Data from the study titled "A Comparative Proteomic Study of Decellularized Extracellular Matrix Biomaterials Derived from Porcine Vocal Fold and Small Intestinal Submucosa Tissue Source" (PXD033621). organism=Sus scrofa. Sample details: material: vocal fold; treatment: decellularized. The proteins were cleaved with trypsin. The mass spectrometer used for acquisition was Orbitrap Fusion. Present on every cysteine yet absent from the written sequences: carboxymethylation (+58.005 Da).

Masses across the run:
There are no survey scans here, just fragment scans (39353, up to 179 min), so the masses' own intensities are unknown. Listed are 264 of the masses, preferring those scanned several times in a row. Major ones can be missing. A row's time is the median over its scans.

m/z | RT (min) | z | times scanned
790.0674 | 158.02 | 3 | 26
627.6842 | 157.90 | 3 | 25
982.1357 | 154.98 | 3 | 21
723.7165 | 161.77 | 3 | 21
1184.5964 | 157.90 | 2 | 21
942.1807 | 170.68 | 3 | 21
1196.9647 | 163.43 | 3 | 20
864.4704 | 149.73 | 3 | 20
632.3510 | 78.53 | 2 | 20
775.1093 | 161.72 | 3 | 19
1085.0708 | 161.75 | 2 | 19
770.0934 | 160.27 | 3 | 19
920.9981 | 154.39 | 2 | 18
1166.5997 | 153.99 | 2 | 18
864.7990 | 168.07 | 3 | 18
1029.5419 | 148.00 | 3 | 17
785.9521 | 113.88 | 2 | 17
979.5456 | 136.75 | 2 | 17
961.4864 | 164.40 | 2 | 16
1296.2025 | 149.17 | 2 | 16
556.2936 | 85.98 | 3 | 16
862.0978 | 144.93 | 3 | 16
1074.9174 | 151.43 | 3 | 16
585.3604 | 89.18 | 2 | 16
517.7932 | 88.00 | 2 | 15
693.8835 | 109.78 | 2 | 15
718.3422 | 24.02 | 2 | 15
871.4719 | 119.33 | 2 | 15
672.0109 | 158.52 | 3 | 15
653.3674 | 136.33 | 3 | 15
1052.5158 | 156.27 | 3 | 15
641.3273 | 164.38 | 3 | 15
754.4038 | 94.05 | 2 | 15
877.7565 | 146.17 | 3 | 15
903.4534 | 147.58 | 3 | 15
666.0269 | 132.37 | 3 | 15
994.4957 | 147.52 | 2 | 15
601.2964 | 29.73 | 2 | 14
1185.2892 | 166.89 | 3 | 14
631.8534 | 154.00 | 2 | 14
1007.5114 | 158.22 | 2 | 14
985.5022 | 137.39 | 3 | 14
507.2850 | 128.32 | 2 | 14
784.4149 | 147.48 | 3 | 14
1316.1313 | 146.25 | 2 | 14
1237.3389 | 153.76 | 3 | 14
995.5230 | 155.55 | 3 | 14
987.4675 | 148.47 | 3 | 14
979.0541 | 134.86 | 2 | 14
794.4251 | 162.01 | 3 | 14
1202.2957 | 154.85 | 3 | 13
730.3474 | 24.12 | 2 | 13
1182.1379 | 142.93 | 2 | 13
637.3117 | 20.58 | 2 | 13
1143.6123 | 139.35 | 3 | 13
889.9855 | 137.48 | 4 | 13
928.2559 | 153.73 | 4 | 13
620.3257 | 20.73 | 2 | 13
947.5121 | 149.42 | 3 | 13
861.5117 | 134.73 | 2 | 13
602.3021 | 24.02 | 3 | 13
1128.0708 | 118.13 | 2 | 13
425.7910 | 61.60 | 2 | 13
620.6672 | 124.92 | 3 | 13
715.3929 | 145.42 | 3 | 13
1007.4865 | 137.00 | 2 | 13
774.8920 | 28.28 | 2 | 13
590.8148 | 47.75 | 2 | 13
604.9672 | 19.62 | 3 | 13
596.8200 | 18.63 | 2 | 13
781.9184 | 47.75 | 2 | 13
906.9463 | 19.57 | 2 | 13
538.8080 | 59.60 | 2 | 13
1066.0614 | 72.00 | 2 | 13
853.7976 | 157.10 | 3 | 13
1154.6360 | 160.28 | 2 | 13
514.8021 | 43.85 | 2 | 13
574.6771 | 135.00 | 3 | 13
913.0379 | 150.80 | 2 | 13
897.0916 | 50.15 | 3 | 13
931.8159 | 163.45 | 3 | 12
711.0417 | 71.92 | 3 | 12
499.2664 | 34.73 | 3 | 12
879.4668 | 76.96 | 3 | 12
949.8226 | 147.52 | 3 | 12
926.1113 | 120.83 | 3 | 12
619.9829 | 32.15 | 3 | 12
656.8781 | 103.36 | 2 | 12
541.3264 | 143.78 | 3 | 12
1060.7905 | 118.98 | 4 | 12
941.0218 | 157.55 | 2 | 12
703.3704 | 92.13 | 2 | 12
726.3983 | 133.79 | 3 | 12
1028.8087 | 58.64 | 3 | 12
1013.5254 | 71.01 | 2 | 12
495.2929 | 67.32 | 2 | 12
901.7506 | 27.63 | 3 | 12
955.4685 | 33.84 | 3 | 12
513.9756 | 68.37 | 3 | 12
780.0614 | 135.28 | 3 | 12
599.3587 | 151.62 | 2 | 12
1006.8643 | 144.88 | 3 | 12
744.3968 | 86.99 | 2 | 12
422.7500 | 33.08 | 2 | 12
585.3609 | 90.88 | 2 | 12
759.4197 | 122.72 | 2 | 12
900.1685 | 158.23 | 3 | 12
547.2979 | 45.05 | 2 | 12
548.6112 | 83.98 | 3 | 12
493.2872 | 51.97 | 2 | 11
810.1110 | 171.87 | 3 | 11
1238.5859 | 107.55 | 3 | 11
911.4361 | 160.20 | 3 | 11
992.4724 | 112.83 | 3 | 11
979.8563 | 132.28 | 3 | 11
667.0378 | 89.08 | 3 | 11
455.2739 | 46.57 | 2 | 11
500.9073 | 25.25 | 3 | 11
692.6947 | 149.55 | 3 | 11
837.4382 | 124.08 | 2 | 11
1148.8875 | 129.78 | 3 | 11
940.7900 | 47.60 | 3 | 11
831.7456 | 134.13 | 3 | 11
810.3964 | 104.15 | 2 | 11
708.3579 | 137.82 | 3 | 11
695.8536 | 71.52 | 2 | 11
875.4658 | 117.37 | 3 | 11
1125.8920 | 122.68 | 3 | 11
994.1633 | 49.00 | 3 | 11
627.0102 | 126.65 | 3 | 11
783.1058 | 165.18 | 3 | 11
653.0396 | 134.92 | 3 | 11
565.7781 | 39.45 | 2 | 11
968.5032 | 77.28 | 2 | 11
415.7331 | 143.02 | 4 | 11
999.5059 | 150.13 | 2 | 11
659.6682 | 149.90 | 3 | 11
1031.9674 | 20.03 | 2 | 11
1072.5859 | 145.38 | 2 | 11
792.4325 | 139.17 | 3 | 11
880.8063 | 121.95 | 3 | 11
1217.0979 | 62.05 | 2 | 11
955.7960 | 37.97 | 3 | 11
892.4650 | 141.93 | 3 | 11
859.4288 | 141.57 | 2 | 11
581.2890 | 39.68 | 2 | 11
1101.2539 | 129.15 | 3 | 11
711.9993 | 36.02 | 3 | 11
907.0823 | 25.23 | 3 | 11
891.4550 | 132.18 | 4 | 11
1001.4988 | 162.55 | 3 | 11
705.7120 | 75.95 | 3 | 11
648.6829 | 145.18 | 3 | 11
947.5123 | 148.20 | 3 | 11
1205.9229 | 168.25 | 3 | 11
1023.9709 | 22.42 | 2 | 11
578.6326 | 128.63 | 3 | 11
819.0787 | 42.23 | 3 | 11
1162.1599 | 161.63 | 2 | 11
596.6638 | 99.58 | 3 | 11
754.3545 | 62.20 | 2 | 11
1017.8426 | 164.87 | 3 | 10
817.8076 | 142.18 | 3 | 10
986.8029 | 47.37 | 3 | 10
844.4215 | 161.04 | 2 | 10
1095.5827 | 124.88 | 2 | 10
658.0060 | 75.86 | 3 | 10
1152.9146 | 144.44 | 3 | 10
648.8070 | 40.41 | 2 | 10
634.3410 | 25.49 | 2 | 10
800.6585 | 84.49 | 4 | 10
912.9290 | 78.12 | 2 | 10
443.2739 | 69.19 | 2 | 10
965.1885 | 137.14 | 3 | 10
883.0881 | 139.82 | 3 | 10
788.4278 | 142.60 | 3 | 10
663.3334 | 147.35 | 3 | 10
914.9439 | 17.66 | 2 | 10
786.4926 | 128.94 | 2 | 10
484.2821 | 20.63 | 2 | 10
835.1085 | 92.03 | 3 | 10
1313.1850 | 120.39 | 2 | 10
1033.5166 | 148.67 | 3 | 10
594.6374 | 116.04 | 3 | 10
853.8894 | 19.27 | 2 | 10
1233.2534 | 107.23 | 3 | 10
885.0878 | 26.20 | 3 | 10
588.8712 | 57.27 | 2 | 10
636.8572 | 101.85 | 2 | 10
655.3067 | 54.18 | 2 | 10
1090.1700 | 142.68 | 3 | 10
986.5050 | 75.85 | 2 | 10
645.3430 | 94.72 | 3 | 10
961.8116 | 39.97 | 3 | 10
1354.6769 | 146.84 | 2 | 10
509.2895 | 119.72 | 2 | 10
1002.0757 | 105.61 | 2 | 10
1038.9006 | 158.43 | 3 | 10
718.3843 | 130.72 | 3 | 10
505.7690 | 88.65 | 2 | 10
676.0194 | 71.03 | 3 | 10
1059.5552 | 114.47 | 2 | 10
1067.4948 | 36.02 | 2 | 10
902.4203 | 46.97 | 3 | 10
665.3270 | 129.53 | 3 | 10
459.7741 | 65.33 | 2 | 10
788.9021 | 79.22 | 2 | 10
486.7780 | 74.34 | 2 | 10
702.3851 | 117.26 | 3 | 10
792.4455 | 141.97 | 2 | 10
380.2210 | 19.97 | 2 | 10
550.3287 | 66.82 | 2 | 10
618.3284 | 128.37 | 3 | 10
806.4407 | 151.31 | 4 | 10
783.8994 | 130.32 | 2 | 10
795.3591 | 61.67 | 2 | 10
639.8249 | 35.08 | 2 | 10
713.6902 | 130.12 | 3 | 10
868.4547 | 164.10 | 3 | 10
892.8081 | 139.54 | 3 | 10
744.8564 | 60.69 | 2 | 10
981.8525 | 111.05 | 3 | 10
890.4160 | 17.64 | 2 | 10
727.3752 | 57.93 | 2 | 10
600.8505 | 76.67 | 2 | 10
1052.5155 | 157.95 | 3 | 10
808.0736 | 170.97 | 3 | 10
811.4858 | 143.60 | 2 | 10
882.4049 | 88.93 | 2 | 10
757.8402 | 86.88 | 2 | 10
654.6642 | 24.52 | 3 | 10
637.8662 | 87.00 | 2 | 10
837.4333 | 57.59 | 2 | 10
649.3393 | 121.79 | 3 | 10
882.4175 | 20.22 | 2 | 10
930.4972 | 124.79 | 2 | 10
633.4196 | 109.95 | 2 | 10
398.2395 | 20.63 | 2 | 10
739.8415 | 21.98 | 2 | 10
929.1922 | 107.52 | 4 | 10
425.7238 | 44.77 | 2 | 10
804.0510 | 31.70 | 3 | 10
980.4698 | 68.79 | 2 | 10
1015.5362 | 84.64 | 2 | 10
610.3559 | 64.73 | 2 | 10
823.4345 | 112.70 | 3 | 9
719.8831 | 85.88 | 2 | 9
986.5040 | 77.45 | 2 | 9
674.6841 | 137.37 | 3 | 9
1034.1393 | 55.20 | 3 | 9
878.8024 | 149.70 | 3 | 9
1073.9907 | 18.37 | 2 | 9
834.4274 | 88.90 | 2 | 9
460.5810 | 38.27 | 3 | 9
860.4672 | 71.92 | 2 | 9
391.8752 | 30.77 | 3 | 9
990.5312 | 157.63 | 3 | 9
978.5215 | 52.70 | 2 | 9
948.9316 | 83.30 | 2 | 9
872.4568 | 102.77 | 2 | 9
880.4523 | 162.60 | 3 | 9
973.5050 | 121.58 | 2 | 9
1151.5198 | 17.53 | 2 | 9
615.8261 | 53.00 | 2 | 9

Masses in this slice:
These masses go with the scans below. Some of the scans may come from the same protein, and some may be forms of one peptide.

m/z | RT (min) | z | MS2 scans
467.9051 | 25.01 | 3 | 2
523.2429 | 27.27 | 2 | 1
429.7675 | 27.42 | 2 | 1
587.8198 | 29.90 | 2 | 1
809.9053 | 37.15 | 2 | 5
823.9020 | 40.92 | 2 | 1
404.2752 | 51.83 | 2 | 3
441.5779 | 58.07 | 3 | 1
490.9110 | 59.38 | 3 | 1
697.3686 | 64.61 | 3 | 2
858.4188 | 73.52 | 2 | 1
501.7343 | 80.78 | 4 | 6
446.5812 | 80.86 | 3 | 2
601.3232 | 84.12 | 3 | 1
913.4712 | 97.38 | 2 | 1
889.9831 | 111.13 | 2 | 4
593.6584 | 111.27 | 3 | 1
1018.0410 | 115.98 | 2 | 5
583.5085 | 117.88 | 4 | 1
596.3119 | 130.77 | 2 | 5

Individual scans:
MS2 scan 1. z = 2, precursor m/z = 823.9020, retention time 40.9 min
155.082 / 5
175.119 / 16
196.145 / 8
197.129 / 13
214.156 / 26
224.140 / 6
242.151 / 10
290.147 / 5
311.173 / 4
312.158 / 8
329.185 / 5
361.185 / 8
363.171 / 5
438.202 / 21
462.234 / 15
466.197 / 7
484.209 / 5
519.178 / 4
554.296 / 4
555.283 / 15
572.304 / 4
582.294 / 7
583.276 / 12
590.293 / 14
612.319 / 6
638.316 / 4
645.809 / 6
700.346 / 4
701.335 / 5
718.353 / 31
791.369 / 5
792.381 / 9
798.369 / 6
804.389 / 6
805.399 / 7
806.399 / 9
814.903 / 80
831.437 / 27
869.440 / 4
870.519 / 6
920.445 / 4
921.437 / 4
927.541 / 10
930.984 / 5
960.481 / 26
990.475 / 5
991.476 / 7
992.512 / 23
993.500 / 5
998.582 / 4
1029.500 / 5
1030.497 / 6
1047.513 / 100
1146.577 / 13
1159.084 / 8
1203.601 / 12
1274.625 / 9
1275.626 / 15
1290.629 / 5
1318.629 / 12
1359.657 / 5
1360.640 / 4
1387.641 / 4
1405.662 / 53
Peptide matches:
- QLSS[Formyl]GVSEIQQTADR (prob. 0.90)
From: Heat shock protein beta-1 (HSPB1, Q5S1U1)
Identified fragments:
mz,ion
175.12,y(1)
214.16,a(2)
224.14,b(2)-H2O
242.15,b(2)
290.15,y(2)
311.17,b(3)-H2O
312.16,b(3)-NH3
329.19,b(3)
361.19,y(3)
462.23,y(4)
484.21,b(5)-NH3
582.29,b(6)-H2O
583.28,b(6)-NH3
590.29,y(5)
700.35,y(6)-H2O
718.35,y(6)
798.37,b(8)-H2O
814.90,parent-H2O++
831.44,y(7)
960.48,y(8)
1029.50,y(9)-H2O
1030.50,y(9)-H2O 13C
1047.51,y(9)
1146.58,y(10)
1203.60,y(11)
1318.63,y(12)
1387.64,y(13)-H2O
1405.66,y(13)

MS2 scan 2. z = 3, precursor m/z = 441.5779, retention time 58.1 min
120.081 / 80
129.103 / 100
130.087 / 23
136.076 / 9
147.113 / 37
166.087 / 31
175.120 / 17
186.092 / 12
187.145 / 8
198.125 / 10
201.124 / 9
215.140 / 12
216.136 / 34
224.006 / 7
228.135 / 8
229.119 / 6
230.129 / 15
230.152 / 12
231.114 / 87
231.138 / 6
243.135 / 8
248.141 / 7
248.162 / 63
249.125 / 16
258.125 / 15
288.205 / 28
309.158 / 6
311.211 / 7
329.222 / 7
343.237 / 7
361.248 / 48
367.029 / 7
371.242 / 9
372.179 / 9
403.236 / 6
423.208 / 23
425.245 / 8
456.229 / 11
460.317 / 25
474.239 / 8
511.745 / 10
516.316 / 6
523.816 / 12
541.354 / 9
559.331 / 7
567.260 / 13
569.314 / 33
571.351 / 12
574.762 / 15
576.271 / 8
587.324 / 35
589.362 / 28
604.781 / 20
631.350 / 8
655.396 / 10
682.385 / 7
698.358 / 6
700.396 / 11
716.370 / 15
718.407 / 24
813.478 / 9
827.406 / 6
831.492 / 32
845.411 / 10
Peptide matches:
- EFSKLEEVLTK (prob. 0.99)
From: Glutathione S-transferase omega-1 (GSTO1, Q9N1F5)
Identified fragments:
mz,ion
120.08,immonium F
129.10,y(1)-H2O
130.09,y(1)-NH3
147.11,y(1)
187.15,LT-CO internal
198.13,SK-H2O internal
201.12,EV-CO internal
215.14,LT internal
216.14,SK internal
229.12,EV internal
230.15,y(2)-H2O
231.14,y(2)-NH3
243.14,LE internal
248.16,y(2)
249.13,a(2)
311.21,SKL-H2O internal
329.22,SKL internal
343.24,y(3)-H2O
361.25,y(3)
372.18,LEE internal
423.21,b(7)-H2O++
460.32,y(4)
474.24,b(4)-H2O
523.82,y(9)++
571.35,y(5)-H2O
587.32,b(5)-H2O
589.36,y(5)
700.40,y(6)-H2O
716.37,b(6)-H2O
718.41,y(6)
813.48,y(7)-H2O
831.49,y(7)
845.41,b(7)-H2O

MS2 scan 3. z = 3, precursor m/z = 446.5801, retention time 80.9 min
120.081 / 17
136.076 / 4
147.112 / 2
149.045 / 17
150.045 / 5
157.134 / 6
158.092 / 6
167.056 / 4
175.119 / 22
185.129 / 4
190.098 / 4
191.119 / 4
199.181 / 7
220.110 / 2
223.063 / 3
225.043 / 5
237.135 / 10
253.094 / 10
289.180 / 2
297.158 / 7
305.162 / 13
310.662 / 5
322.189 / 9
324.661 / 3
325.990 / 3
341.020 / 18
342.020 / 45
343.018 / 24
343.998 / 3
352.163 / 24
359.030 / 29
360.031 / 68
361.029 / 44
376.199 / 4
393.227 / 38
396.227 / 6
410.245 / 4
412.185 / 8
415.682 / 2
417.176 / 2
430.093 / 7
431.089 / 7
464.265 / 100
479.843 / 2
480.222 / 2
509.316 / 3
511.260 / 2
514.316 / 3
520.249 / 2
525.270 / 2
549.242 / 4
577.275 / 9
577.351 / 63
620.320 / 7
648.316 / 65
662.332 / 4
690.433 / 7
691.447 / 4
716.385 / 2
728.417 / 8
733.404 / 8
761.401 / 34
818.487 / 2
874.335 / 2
Peptide matches:
- VHDPAGALLAAFR (prob. 0.90)
From: Tapasin (A0A8D0SI13)
Identified fragments:
mz,ion
120.08,immonium F
157.13,AL-CO internal
158.09,y(1)-NH3
175.12,y(1)
185.13,AL internal
237.14,b(2)
253.09,HD internal
289.18,y(5)++
297.16,PAGA internal
305.16,y(2)-NH3
322.19,y(2)
324.66,b(7)++
352.16,b(3)
376.20,y(3)-NH3
393.23,y(3)
410.25,PAGAL internal
464.27,y(4)
520.25,b(5)
577.28,b(6)
577.35,y(5)
620.32,a(7)
648.32,b(7)
690.43,y(6)
733.40,a(8)
761.40,b(8)
818.49,y(8)

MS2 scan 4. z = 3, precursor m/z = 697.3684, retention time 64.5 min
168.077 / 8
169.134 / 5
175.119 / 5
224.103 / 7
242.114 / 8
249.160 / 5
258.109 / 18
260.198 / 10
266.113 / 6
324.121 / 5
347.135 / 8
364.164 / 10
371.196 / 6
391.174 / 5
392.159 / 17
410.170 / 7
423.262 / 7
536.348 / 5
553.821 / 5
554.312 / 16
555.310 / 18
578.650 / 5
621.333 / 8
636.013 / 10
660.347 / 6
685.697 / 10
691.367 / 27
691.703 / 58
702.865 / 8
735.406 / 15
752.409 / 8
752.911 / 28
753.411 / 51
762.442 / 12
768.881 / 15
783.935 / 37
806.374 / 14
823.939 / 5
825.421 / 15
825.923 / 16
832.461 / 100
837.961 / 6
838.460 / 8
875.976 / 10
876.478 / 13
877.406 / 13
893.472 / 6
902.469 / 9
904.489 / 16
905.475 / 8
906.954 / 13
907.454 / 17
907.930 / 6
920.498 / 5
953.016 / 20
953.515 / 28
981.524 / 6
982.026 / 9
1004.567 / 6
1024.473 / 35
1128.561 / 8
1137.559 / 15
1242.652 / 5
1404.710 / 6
Peptide matches:
- QGPGSPPPRPDLEPELYLK (prob. 0.99)
From: Tapasin (A0A8D0SI13)
Identified fragments:
mz,ion
168.08,b(2)-H2O
224.10,PGS-H2O internal
242.11,PGS internal
260.20,y(2)
266.11,b(3)-NH3
410.17,b(5)-NH3
423.26,y(3)
536.35,y(4)
660.35,PPPRPD internal
691.37,parent-H2O+++
691.70,parent-H2O+++ 13C
735.41,y(12)++
762.44,y(6)
768.88,b(15)-H2O++
783.94,y(13)++
823.94,y(14)-NH3++
825.42,b(16)-H2O++
825.92,b(16)-H2O++ 13C
832.46,y(14)++
875.98,y(15)++
876.48,y(15)++ 13C
904.49,y(16)++
906.95,b(17)-H2O++
907.45,b(17)-H2O++ 13C
953.02,y(17)++
953.52,y(17)++ 13C
981.52,y(18)++
982.03,y(18)++ 13C
1004.57,y(8)

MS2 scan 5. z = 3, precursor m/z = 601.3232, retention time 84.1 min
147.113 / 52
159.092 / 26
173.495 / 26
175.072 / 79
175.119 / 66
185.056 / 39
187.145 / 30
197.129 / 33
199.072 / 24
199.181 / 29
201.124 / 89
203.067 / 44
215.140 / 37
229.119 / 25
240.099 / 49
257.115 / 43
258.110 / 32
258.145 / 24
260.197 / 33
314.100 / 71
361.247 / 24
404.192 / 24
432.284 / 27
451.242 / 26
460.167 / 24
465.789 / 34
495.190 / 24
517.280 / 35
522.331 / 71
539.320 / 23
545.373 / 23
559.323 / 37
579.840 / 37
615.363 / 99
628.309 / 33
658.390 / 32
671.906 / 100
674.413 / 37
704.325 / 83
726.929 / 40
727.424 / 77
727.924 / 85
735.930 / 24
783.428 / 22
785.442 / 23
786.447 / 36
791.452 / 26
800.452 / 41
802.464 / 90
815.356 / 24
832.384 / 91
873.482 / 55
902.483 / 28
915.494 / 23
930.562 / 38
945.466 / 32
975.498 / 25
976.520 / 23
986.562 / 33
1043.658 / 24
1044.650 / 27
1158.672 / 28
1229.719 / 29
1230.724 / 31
Peptide matches:
- DSEQIADLKQELATLK (prob. 0.99)
From: General vesicular transport factor p115 (A0A480JSR1)
Identified fragments:
mz,ion
147.11,y(1)
175.07,a(2)
185.06,b(2)-H2O
187.15,TL-CO internal
197.13,TL-H2O internal
201.12,DL-CO internal
203.07,b(2)
215.14,TL internal
229.12,DL internal
240.10,EQ-H2O internal
258.11,EQ internal
260.20,y(2)
314.10,b(3)-H2O
361.25,y(3)
432.28,y(4)
460.17,b(4)
465.79,y(8)++
522.33,y(9)++
545.37,y(5)
579.84,y(10)++
615.36,y(11)++
671.91,y(12)++
674.41,y(6)
726.93,y(13)-H2O++
727.42,y(13)-NH3++
727.92,y(13)-NH3++ 13C
735.93,y(13)++
785.44,y(7)-NH3
791.45,y(14)-H2O++
800.45,y(14)++
802.46,y(7)
930.56,y(8)
1043.66,y(9)
1158.67,y(10)
1229.72,y(11)
1230.72,y(11) 13C

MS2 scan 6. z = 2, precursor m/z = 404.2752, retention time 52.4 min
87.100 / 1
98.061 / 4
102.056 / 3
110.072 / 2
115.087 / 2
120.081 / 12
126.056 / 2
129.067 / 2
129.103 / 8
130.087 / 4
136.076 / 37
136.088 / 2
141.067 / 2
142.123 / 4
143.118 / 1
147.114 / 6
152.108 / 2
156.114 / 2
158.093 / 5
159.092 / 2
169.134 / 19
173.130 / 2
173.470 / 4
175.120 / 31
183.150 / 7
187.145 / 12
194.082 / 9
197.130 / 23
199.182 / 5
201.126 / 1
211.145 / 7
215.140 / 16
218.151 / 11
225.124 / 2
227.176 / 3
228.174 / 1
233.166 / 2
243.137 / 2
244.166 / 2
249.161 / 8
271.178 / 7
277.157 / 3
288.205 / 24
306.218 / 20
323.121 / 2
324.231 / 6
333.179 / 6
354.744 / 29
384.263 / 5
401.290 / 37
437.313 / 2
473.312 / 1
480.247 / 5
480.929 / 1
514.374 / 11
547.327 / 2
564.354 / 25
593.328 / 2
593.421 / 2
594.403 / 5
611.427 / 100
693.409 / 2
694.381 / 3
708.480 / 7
Peptide matches:
- VPPLLIR (prob. 0.99)
From: Glutathione S-transferase omega-1 (GSTO1, Q9N1F5)
Identified fragments:
mz,ion
158.09,y(1)-NH3
169.13,a(2)
175.12,y(1)
183.15,PL-CO internal
197.13,b(2)
199.18,LL-CO internal
211.15,PL internal
227.18,LL internal
271.18,y(2)-NH3
288.21,y(2)
306.22,y(5)++
324.23,PLL internal
354.74,y(6)++
384.26,y(3)-NH3
401.29,y(3)
437.31,PLLI internal
514.37,y(4)
594.40,y(5)-NH3
611.43,y(5)
708.48,y(6)

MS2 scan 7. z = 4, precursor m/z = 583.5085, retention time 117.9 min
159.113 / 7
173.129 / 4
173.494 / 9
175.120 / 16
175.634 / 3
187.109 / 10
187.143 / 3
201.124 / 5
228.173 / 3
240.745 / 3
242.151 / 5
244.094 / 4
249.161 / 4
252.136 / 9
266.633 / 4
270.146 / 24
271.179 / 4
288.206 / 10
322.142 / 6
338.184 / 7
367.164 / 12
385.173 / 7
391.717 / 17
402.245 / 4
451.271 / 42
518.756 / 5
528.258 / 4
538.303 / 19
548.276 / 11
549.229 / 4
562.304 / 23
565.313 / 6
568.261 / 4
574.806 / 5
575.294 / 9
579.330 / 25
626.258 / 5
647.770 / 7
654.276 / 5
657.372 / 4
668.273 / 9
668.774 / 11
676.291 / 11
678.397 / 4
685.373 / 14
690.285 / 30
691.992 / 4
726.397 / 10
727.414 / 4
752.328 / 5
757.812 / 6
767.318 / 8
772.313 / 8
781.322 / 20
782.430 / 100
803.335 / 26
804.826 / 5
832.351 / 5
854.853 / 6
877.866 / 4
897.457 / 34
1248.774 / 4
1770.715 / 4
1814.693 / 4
Peptide matches: unidentified

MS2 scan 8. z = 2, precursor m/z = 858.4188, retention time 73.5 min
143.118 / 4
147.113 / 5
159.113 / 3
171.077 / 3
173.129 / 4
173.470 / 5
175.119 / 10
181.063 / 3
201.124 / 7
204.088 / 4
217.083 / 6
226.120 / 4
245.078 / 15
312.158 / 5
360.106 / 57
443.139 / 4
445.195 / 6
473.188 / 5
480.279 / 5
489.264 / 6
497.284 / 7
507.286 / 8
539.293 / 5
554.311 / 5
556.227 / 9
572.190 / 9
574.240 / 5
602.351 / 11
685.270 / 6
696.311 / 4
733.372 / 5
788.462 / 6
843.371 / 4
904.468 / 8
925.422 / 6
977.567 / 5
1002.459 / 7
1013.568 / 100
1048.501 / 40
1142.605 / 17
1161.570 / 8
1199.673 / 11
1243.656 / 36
Peptide matches:
- DEDITEPQSVLAAAEK (prob. 0.99)
From: Glutathione S-transferase kappa 1 (A0A481CXR9)
Identified fragments:
mz,ion
147.11,y(1)
217.08,a(2)
226.12,PQ internal
245.08,b(2)
360.11,b(3)
445.20,a(4)
473.19,b(4)
489.26,y(5)
507.29,y(10)++
556.23,b(5)-H2O
574.24,b(5)
602.35,y(6)
685.27,b(6)-H2O
788.46,y(8)
1013.57,y(10)
1142.61,y(11)
1243.66,y(12)

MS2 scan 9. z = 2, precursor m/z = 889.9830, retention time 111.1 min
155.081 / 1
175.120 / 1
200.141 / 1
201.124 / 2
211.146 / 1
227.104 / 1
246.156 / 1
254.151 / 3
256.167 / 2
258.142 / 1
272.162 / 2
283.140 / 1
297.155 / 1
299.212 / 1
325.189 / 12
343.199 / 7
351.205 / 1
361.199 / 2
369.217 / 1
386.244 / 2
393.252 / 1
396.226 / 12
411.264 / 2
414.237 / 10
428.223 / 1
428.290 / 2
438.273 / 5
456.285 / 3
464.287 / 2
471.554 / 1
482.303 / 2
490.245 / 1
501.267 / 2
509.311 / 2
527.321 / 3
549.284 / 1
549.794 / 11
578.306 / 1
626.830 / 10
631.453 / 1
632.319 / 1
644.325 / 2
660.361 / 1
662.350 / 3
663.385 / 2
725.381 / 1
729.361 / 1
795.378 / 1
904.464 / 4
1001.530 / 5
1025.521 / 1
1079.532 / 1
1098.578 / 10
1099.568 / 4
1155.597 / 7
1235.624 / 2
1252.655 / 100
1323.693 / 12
Peptide matches:
- AAISLAPGPPPFGLEWR (prob. 0.99)
From: Tapasin (A0A8D0SI13)
Identified fragments:
mz,ion
155.08,PG internal
175.12,y(1)
201.12,IS internal
254.15,AIS-H2O internal
256.17,b(3)
272.16,AIS internal
325.19,b(4)-H2O
343.20,b(4)
361.20,y(2)
369.22,SLAP internal
428.29,a(5)
438.27,b(5)-H2O
456.29,b(5)
490.25,y(3)
501.27,y(8)++
509.31,b(6)-H2O
527.32,b(6)
549.79,y(9)++
578.31,y(10)++
626.83,y(11)++
662.35,y(12)++
663.39,b(8)-H2O
1001.53,y(8)
1098.58,y(9)
1155.60,y(10)
1235.62,y(11)-NH3
1252.66,y(11)
1323.69,y(12)

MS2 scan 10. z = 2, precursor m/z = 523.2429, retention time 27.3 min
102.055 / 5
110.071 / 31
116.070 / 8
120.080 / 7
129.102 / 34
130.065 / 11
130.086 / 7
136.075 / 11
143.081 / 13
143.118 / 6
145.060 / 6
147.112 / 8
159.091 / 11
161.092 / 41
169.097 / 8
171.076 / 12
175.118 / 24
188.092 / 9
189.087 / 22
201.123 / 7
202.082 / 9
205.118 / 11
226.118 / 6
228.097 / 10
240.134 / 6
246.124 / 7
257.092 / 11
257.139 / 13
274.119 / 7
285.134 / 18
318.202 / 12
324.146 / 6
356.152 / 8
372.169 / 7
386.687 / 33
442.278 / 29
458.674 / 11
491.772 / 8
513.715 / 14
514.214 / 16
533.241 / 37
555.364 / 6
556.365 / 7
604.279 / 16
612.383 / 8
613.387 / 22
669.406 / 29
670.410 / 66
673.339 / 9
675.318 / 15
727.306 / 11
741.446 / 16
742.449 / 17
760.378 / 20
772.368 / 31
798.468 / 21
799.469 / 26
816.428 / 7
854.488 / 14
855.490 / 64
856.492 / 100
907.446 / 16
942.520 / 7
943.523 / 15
Peptide matches:
- WSPAAPQCK (prob. 0.99)
From: Apolipoprotein R (APOR, Q03472)
Identified fragments:
mz,ion
129.10,y(1)-H2O
130.09,y(1)-NH3
147.11,y(1)
159.09,immonium W
246.12,a(2)
274.12,b(2)
386.69,y(7)++
533.24,y(4)
604.28,y(5)
675.32,y(6)
772.37,y(7)
Looks chimeric with: TSGGAGGLGPLR, 2+, precursor 521.78. Ions: y(1) 175.12, b(2) 189.09, y(4) 442.28, y(5) 555.36, y(6) 612.38, y(7) 669.41, y(10) 854.49

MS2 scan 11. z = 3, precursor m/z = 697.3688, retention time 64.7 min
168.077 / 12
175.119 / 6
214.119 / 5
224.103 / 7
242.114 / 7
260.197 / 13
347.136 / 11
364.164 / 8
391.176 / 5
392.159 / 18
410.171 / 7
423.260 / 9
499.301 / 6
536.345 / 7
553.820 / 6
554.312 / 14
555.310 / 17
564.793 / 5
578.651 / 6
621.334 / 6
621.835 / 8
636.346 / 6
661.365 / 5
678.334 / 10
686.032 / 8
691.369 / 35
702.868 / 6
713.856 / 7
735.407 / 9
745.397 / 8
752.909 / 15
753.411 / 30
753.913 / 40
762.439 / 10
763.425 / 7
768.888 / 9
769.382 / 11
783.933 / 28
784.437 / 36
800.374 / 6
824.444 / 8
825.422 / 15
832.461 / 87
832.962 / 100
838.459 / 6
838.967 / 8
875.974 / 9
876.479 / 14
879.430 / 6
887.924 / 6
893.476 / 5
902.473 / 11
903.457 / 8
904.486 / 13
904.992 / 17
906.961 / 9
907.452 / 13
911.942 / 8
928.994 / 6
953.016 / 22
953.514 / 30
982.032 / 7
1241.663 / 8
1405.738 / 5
Same precursor as scan 4 and at about the same time. Shared peaks include scan 4's y(4), y(6), y(12)++, y(13)++, y(14)++, y(15)++, y(16)++ and y(17)++.
Peptide matches:
- QGPGSPPPRPDLEPELYLK (prob. 0.99)
From: Tapasin (A0A8D0SI13)
Identified fragments:
mz,ion
168.08,b(2)-H2O
224.10,PGS-H2O internal
242.11,PGS internal
260.20,y(2)
410.17,b(5)-NH3
423.26,y(3)
536.35,y(4)
691.37,parent-H2O+++
735.41,y(12)++
762.44,y(6)
783.93,y(13)++
784.44,y(13)++ 13C
825.42,b(16)-H2O++
832.46,y(14)++
832.96,y(14)++ 13C
875.97,y(15)++
876.48,y(15)++ 13C
904.49,y(16)++
904.99,y(16)++ 13C
906.96,b(17)-H2O++
907.45,b(17)-NH3++
953.02,y(17)++
953.51,y(17)++ 13C

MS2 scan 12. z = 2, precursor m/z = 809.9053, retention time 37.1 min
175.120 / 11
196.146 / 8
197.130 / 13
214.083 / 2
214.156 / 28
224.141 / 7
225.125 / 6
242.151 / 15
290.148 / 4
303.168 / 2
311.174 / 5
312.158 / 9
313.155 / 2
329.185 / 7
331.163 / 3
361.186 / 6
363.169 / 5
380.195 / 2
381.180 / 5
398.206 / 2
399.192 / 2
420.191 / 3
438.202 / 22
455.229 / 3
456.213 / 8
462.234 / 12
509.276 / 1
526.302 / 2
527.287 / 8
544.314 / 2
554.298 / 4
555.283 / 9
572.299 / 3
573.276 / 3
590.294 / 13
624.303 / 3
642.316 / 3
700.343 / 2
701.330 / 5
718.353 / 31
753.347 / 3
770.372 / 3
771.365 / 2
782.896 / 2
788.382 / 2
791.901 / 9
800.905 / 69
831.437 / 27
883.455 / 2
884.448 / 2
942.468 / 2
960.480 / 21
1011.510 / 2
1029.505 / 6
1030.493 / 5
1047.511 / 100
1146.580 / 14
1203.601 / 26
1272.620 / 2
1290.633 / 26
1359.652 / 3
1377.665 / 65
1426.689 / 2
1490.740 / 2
Against scan 1, this peptide measures about 27.99 Da lighter. Shared peaks include scan 1's y(4), y(5), y(6), y(7), y(8), y(9), y(10) and y(11). Shifted by that mass: scan 1's y(12) to 1290.63, y(13) to 1377.67.
Peptide matches:
- QLSSGVSEIQQTADR (prob. 0.99)
From: Heat shock protein beta-1 (HSPB1, Q5S1U1)
Identified fragments:
mz,ion
175.12,y(1)
214.16,a(2)
224.14,b(2)-H2O
225.13,b(2)-NH3
242.15,b(2)
290.15,y(2)
311.17,b(3)-H2O
312.16,b(3)-NH3
329.19,b(3)
331.16,SSGV internal
361.19,y(3)
398.21,b(4)-H2O
399.19,b(4)-NH3
455.23,b(5)-H2O
456.21,b(5)-NH3
462.23,y(4)
544.31,a(6)
554.30,b(6)-H2O
555.28,b(6)-NH3
572.30,b(6)
590.29,y(5)
642.32,b(7)-NH3
700.34,y(6)-H2O
701.33,y(6)-NH3
718.35,y(6)
770.37,b(8)-H2O
771.37,b(8)-NH3
788.38,b(8)
800.91,parent-H2O++
831.44,y(7)
883.46,b(9)-H2O
884.45,b(9)-NH3
942.47,y(8)-H2O
960.48,y(8)
1011.51,b(10)-H2O
1029.51,y(9)-H2O
1030.49,y(9)-NH3
1047.51,y(9)
1146.58,y(10)
1203.60,y(11)
1272.62,y(12)-H2O
1290.63,y(12)
1359.65,y(13)-H2O
1377.67,y(13)
1426.69,b(14)-H2O
1490.74,y(14)

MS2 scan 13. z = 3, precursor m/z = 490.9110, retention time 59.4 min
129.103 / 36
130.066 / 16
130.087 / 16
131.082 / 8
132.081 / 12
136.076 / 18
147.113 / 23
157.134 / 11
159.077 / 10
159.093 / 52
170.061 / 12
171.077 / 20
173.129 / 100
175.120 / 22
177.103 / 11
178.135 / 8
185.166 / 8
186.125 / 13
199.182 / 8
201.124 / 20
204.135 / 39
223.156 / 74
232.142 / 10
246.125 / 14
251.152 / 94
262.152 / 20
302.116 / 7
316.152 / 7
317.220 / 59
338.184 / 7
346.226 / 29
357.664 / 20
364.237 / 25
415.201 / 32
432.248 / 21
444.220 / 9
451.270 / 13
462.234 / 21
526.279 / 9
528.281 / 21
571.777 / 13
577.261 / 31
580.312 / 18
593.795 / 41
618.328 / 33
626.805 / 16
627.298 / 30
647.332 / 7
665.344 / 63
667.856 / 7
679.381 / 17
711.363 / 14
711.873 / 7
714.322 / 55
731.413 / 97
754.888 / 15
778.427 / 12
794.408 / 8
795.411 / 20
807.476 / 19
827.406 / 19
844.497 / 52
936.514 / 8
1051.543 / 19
Peptide matches:
- SLQSDLLHDAESR (prob. 0.99)
From: Enoyl-CoA hydratase domain-containing protein 3, mitochondrial (A0A8D1RLV1)
Identified fragments:
mz,ion
173.13,a(2)
175.12,y(1)
201.12,b(2)
262.15,y(2)
316.15,SDL internal
357.66,y(6)++
444.22,y(4)-H2O
462.23,y(4)
571.78,y(10)++
577.26,y(5)
626.81,y(11)-H2O++
627.30,b(6)-NH3
714.32,y(6)
827.41,y(7)
Looks chimeric with: HLIWDLGK, 2+, precursor 491.28. Ions: y(1) 147.11, y(2) 204.14, b(2) 251.15, y(3) 317.22, b(3) 364.24, y(4) 432.25, y(5) 618.33, b(5) 665.34, y(6) 731.41, b(6) 778.43, y(7) 844.50

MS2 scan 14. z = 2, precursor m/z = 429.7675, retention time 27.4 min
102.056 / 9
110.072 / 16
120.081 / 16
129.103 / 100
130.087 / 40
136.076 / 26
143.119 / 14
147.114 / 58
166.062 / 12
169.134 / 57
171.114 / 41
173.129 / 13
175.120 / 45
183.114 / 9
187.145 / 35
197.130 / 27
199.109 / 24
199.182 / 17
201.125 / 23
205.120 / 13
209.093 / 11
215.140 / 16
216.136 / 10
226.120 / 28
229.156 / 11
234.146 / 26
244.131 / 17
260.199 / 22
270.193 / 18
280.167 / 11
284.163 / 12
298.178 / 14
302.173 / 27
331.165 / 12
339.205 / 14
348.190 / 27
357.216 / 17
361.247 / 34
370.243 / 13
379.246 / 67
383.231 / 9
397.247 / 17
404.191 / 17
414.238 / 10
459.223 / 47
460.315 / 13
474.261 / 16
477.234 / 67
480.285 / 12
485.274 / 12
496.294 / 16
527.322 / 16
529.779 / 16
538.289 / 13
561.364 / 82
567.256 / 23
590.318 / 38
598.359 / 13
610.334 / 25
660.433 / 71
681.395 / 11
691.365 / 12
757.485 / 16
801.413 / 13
Peptide matches:
- TPVTVTLK (prob. 0.99)
From: Hypoxia up-regulated protein 1 (HYOU1_tv1, K9IWD4)
Identified fragments:
mz,ion
129.10,y(1)-H2O
130.09,y(1)-NH3
147.11,y(1)
171.11,a(2)
199.11,b(2)
260.20,y(2)
280.17,b(3)-H2O
284.16,TVT-H2O internal
298.18,b(3)
302.17,TVT internal
361.25,y(3)
370.24,y(7)-H2O++
379.25,y(7)++
397.25,PVTV internal
460.32,y(4)
480.29,b(5)-H2O
561.36,y(5)
660.43,y(6)
757.49,y(7)
Looks chimeric with: RLPENLYNDR, 3+, precursor 430.56. Ions: y(1) 175.12, b(2) 270.19, y(3) 404.19, b(4) 496.29, y(4) 567.26, b(5) 610.33

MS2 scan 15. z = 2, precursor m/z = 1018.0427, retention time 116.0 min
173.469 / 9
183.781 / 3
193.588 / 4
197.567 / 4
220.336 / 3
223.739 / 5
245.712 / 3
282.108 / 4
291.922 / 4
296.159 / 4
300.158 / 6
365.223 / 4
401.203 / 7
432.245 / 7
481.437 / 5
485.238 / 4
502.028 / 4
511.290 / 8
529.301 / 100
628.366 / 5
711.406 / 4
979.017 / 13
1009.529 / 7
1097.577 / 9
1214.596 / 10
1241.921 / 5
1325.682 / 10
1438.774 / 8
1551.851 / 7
Peptide matches:
- LGQDALLDLSFAYVPPTSK (prob. 0.90)
From: Tapasin (A0A8D0SI13)
Identified fragments:
mz,ion
296.16,PPT internal
300.16,DAL internal
432.25,y(4)
485.24,b(5)
511.29,y(5)-H2O
529.30,y(5)
628.37,y(6)
711.41,b(7)
1009.53,y(9)

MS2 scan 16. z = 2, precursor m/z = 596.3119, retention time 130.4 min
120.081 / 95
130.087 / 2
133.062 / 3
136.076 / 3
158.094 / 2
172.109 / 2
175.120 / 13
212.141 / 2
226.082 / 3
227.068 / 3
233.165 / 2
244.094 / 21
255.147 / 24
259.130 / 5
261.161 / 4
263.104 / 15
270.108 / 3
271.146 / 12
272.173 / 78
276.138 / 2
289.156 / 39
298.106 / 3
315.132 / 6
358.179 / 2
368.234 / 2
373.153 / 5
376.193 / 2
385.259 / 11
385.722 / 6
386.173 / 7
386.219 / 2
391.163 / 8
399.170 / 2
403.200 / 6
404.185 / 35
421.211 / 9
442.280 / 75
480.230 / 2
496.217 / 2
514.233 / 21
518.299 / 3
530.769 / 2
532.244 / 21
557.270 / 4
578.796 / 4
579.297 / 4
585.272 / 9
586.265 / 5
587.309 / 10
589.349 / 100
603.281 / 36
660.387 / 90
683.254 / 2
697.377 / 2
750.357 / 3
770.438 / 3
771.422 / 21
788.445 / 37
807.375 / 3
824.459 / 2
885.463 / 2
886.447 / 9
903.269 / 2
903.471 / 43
Peptide matches:
- [Formyl]-LFDQAFGLPR (prob. 0.80)
From: Heat shock protein beta-1 (HSPB1, Q5S1U1), if the peptide is right
Identified fragments:
mz,ion
120.08,immonium F
158.09,y(1)-NH3
175.12,y(1)
244.09,DQ internal
255.15,y(2)-NH3
261.16,a(2)
263.10,FD internal
271.15,b(2)-H2O
272.17,y(2)
276.14,AFG internal
289.16,b(2)
315.13,DQA internal
368.23,y(3)-NH3
376.19,a(3)
385.26,y(3)
386.17,b(3)-H2O
391.16,FDQ internal
404.19,b(3)
442.28,y(4)
514.23,b(4)-H2O
532.24,b(4)
585.27,b(5)-H2O
587.31,parent-H2O++
589.35,y(5)
603.28,b(5)
660.39,y(6)
750.36,b(6)
771.42,y(7)-NH3
788.45,y(7)
807.38,b(7)
885.46,y(8)-H2O
886.45,y(8)-NH3
903.47,y(8)

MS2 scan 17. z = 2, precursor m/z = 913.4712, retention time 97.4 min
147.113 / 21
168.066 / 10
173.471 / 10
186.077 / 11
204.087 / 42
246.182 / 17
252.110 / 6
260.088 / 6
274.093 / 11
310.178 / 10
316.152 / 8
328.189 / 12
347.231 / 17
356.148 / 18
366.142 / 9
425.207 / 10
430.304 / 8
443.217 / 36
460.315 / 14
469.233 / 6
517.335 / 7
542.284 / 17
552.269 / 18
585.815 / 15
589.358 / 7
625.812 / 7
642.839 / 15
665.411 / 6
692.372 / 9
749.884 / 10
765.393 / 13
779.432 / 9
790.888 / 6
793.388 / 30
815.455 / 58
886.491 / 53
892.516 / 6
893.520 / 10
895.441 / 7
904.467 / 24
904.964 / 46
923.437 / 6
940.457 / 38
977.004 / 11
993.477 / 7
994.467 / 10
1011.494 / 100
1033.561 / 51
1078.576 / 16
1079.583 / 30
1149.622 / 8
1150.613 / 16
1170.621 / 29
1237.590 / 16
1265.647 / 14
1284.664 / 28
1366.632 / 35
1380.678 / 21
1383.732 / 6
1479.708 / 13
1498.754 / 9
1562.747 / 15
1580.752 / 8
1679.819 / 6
Peptide matches:
- [Formyl]-VSLDVNHFAPEELTVK (prob. 0.55)
- VS[Formyl]LDVNHFAPEELTVK (prob. 0.30)
The doubt is over which residue is modified.
From: Heat shock protein beta-1 (HSPB1, Q5S1U1)
Identified fragments (best match):
mz,ion
147.11,y(1)
246.18,y(2)
252.11,NH internal
310.18,b(3)-H2O
316.15,SLD internal
328.19,b(3)
347.23,y(3)
356.15,PEE internal
425.21,b(4)-H2O
443.22,b(4)
460.32,y(4)
469.23,PEEL internal
542.28,b(5)
585.82,y(10)++
589.36,y(5)
642.84,y(11)++
692.37,y(12)++
749.88,y(13)++
765.39,a(7)
790.89,b(14)++
793.39,b(7)
815.46,y(7)
886.49,y(8)
904.47,parent-H2O++
904.96,parent-NH3++
923.44,b(8)-NH3
940.46,b(8)
993.48,b(9)-H2O
994.47,b(9)-NH3
1011.49,b(9)
1033.56,y(9)
1170.62,y(10)
1237.59,b(11)
1284.66,y(11)
1366.63,b(12)
1383.73,y(12)
1479.71,b(13)
1498.75,y(13)
1562.75,b(14)-H2O

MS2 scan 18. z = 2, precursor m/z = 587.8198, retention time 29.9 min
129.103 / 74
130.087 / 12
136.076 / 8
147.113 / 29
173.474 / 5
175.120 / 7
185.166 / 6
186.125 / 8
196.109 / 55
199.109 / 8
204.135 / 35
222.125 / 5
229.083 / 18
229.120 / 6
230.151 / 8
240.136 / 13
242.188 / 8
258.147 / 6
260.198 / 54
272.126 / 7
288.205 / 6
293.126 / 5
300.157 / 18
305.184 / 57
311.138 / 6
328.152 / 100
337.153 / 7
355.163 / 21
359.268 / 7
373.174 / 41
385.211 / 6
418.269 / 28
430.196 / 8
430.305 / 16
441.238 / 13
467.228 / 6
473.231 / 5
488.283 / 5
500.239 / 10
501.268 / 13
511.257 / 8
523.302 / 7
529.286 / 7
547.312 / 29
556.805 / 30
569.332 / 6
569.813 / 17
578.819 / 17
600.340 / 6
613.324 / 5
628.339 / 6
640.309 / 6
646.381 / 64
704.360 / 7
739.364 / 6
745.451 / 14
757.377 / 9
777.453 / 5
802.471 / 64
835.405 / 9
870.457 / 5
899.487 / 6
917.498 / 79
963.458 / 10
Peptide matches:
- [Formyl]-TKDGVVEITGK (prob. 0.90)
From: Heat shock protein beta-1 (HSPB1, Q5S1U1)
Identified fragments:
mz,ion
129.10,y(1)-H2O
130.09,y(1)-NH3
147.11,y(1)
186.13,y(2)-H2O
204.14,y(2)
229.12,VE internal
230.15,a(2)
240.14,b(2)-H2O
258.15,b(2)
272.13,DGV internal
305.18,y(3)
355.16,b(3)-H2O
373.17,b(3)
385.21,GVVE internal
418.27,y(4)
430.20,b(4)
511.26,b(5)-H2O
523.30,y(10)++
547.31,y(5)
578.82,parent-H2O++
600.34,a(6)
628.34,b(6)
646.38,y(6)
739.36,b(7)-H2O
745.45,y(7)
757.38,b(7)
802.47,y(8)
870.46,b(8)
899.49,y(9)-H2O
917.50,y(9)

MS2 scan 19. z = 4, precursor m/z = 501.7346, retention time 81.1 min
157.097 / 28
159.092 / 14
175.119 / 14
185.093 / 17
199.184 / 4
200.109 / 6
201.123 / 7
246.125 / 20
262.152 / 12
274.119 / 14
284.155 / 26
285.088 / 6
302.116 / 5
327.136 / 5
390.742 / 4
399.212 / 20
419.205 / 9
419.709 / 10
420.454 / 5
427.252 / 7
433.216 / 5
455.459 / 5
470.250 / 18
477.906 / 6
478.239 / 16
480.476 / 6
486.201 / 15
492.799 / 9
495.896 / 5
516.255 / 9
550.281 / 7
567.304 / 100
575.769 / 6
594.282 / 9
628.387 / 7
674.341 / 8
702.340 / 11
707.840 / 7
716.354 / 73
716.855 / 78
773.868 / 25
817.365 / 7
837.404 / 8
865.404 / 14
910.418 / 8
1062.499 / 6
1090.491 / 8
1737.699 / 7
Peptide matches:
- SPSWDPFRDWYPAHSR (prob. 0.99)
From: Heat shock protein beta-1 (HSPB1, Q5S1U1)
Identified fragments:
mz,ion
157.10,a(2)
159.09,immonium W
175.12,y(1)
185.09,b(2)
200.11,y(3)++
246.13,SW-CO internal
262.15,y(2)
274.12,SW internal
284.16,y(5)++
302.12,WD internal
399.21,y(3)
419.21,FRD internal
470.25,y(4)
477.91,y(11)+++
486.20,PSWD internal
516.26,DPFR internal
550.28,y(5)-NH3
567.30,y(5)
702.34,PFRDW internal
707.84,y(11)-NH3++
716.35,y(11)++
716.86,y(11)++ 13C
773.87,y(12)++
817.37,b(7)
865.40,PFRDWY internal
910.42,y(14)++

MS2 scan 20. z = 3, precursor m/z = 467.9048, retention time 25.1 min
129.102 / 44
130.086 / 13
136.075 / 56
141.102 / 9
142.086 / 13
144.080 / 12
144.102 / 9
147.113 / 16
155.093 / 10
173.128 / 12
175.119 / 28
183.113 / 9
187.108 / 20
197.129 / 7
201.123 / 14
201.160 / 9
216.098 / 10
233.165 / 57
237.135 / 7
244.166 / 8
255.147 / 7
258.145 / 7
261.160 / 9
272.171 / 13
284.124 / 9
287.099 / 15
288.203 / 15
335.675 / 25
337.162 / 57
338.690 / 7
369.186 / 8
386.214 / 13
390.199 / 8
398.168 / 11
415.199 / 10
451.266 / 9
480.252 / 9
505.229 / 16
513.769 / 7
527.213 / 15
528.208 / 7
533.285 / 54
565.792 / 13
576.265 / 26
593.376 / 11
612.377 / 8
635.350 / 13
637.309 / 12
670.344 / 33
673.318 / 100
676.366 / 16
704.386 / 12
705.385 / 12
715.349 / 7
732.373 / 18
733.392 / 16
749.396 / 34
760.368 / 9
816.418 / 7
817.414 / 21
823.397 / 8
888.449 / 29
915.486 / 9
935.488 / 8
Peptide matches:
- KGNDVAFHFNPR (prob. 0.99)
From: Galectin (A0A8D1CPB2)
Identified fragments:
mz,ion
175.12,y(1)
255.15,y(2)-NH3
272.17,y(2)
287.10,GND internal
335.68,y(5)++
369.19,y(3)-NH3
386.21,y(3)
398.17,b(4)-NH3
415.20,b(4)
533.29,y(4)
637.31,y(11)++
670.34,y(5)
715.35,b(7)-NH3
732.37,b(7)
817.41,y(6)
888.45,y(7)

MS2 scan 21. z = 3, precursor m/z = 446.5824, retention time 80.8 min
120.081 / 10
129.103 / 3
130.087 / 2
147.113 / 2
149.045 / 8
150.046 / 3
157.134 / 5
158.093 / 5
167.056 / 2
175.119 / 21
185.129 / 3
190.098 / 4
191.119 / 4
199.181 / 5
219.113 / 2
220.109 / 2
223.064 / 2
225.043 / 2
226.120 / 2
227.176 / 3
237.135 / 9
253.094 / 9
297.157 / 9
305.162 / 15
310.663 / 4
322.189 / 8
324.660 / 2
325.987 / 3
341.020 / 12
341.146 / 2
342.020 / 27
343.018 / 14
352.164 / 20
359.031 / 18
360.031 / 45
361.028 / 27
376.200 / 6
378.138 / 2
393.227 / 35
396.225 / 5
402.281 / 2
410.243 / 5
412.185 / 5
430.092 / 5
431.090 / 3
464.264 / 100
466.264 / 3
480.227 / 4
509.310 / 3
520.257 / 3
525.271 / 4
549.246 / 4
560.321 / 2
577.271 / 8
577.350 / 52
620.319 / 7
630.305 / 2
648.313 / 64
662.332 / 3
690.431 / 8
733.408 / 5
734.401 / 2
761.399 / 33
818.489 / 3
The same precursor as scan 3 and at about the same time. Shared peaks include that scan's b(8), y(1), y(2), y(3), y(4), y(5), y(6) and y(8).
Peptide matches:
- VHDPAGALLAAFR (prob. 0.99)
From: Tapasin (A0A8D0SI13)
Identified fragments:
mz,ion
120.08,immonium F
157.13,AL-CO internal
158.09,y(1)-NH3
175.12,y(1)
185.13,AL internal
191.12,AF-CO internal
199.18,LL-CO internal
219.11,AF internal
226.12,PAG internal
227.18,LL internal
237.14,b(2)
253.09,HD internal
297.16,PAGA internal
305.16,y(2)-NH3
322.19,y(2)
324.66,b(7)++
341.15,DPAG internal
352.16,b(3)
376.20,y(3)-NH3
393.23,y(3)
410.24,PAGAL internal
464.26,y(4)
520.26,b(5)
560.32,y(5)-NH3
577.27,b(6)
577.35,y(5)
620.32,a(7)
630.31,b(7)-H2O
648.31,b(7)
690.43,y(6)
733.41,a(8)
761.40,b(8)
818.49,y(8)

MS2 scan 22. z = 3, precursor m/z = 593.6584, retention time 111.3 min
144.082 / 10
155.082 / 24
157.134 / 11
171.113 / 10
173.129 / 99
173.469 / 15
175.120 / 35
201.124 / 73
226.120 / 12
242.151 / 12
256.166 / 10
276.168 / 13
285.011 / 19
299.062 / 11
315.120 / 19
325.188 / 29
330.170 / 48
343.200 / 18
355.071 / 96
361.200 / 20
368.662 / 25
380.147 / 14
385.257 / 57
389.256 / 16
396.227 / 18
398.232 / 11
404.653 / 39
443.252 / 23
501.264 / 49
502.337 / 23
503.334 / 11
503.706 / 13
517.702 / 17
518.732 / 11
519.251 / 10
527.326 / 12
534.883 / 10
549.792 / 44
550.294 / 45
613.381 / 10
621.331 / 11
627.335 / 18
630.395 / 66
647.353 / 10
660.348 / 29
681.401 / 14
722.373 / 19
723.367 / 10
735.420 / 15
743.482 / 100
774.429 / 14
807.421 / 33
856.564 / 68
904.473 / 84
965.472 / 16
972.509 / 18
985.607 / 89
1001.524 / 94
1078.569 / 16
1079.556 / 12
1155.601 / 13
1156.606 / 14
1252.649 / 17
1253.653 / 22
Same neutral mass as scan 9, at another charge and at about the same time. Shared peaks include scan 9's b(6), y(1), y(2), y(8), y(8)++, y(9)++, y(10) and y(11).
Peptide matches:
- AAISLAPGPPPFGLEWR (prob. 0.99)
From: Tapasin (A0A8D0SI13)
Identified fragments:
mz,ion
175.12,y(1)
226.12,APG internal
256.17,b(3)
325.19,b(4)-H2O
343.20,b(4)
361.20,y(2)
501.26,y(8)++
527.33,b(6)
549.79,y(9)++
550.29,y(9)++ 13C
660.35,y(5)
681.40,b(8)
807.42,y(6)
904.47,y(7)
1001.52,y(8)
1155.60,y(10)
1156.61,y(10) 13C
1252.65,y(11)
1253.65,y(11) 13C

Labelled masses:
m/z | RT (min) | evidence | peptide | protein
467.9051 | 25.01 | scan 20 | KGNDVAFHFNPR | Galectin (A0A8D1CPB2)
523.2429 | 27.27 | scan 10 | WSPAAPQCK | APOR
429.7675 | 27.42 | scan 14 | TPVTVTLK | Hypoxia up-regulated protein 1 (K9IWD4)
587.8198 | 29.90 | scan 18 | [Formyl]-TKDGVVEITGK | HSPB1
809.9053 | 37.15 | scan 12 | QLSSGVSEIQQTADR | HSPB1
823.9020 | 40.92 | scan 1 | QLSS[Formyl]GVSEIQQTADR | HSPB1
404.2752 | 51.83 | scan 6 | VPPLLIR | GSTO1
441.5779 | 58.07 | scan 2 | EFSKLEEVLTK | GSTO1
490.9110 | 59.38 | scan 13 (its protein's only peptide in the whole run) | SLQSDLLHDAESR | Enoyl-CoA hydratase domain-containing protein 3, mitochondrial (A0A8D1RLV1) (rests on one peptide)
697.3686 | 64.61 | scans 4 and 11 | QGPGSPPPRPDLEPELYLK | Tapasin (A0A8D0SI13)
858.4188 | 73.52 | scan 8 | DEDITEPQSVLAAAEK | Glutathione S-transferase kappa 1 (A0A481CXR9)
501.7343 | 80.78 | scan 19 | SPSWDPFRDWYPAHSR | HSPB1
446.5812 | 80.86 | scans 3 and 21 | VHDPAGALLAAFR | Tapasin (A0A8D0SI13)
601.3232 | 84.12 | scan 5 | DSEQIADLKQELATLK | General vesicular transport factor p115 (A0A480JSR1)
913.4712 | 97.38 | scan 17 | [Formyl]-VSLDVNHFAPEELTVK (site uncertain) | HSPB1
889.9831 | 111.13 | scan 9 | AAISLAPGPPPFGLEWR | Tapasin (A0A8D0SI13)
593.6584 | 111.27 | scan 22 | AAISLAPGPPPFGLEWR | Tapasin (A0A8D0SI13)
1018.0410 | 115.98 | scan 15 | LGQDALLDLSFAYVPPTSK | Tapasin (A0A8D0SI13)
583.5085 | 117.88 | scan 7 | unknown | -
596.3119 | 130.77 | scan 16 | [Formyl]-LFDQAFGLPR (uncertain) | HSPB1, if the peptide is right

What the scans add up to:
- Scans 1, 12, 17, 18 and 19: 4 peptides of Heat shock protein beta-1 (HSPB1, Q5S1U1). These scans cover residues 13-28, 82-96 and 99-125 of its 207 residues. Scan 16 may belong here too.
- Scans 2 and 6: 2 peptides of Glutathione S-transferase omega-1 (GSTO1, Q9N1F5). These scans cover residues 123-129 and 149-159 of its 241 residues.
- Scans 3, 4, 9, 11, 15, 21 and 22: 4 peptides of Tapasin (A0A8D0SI13). These scans cover residues 50-81 and 173-208 of its 506 residues.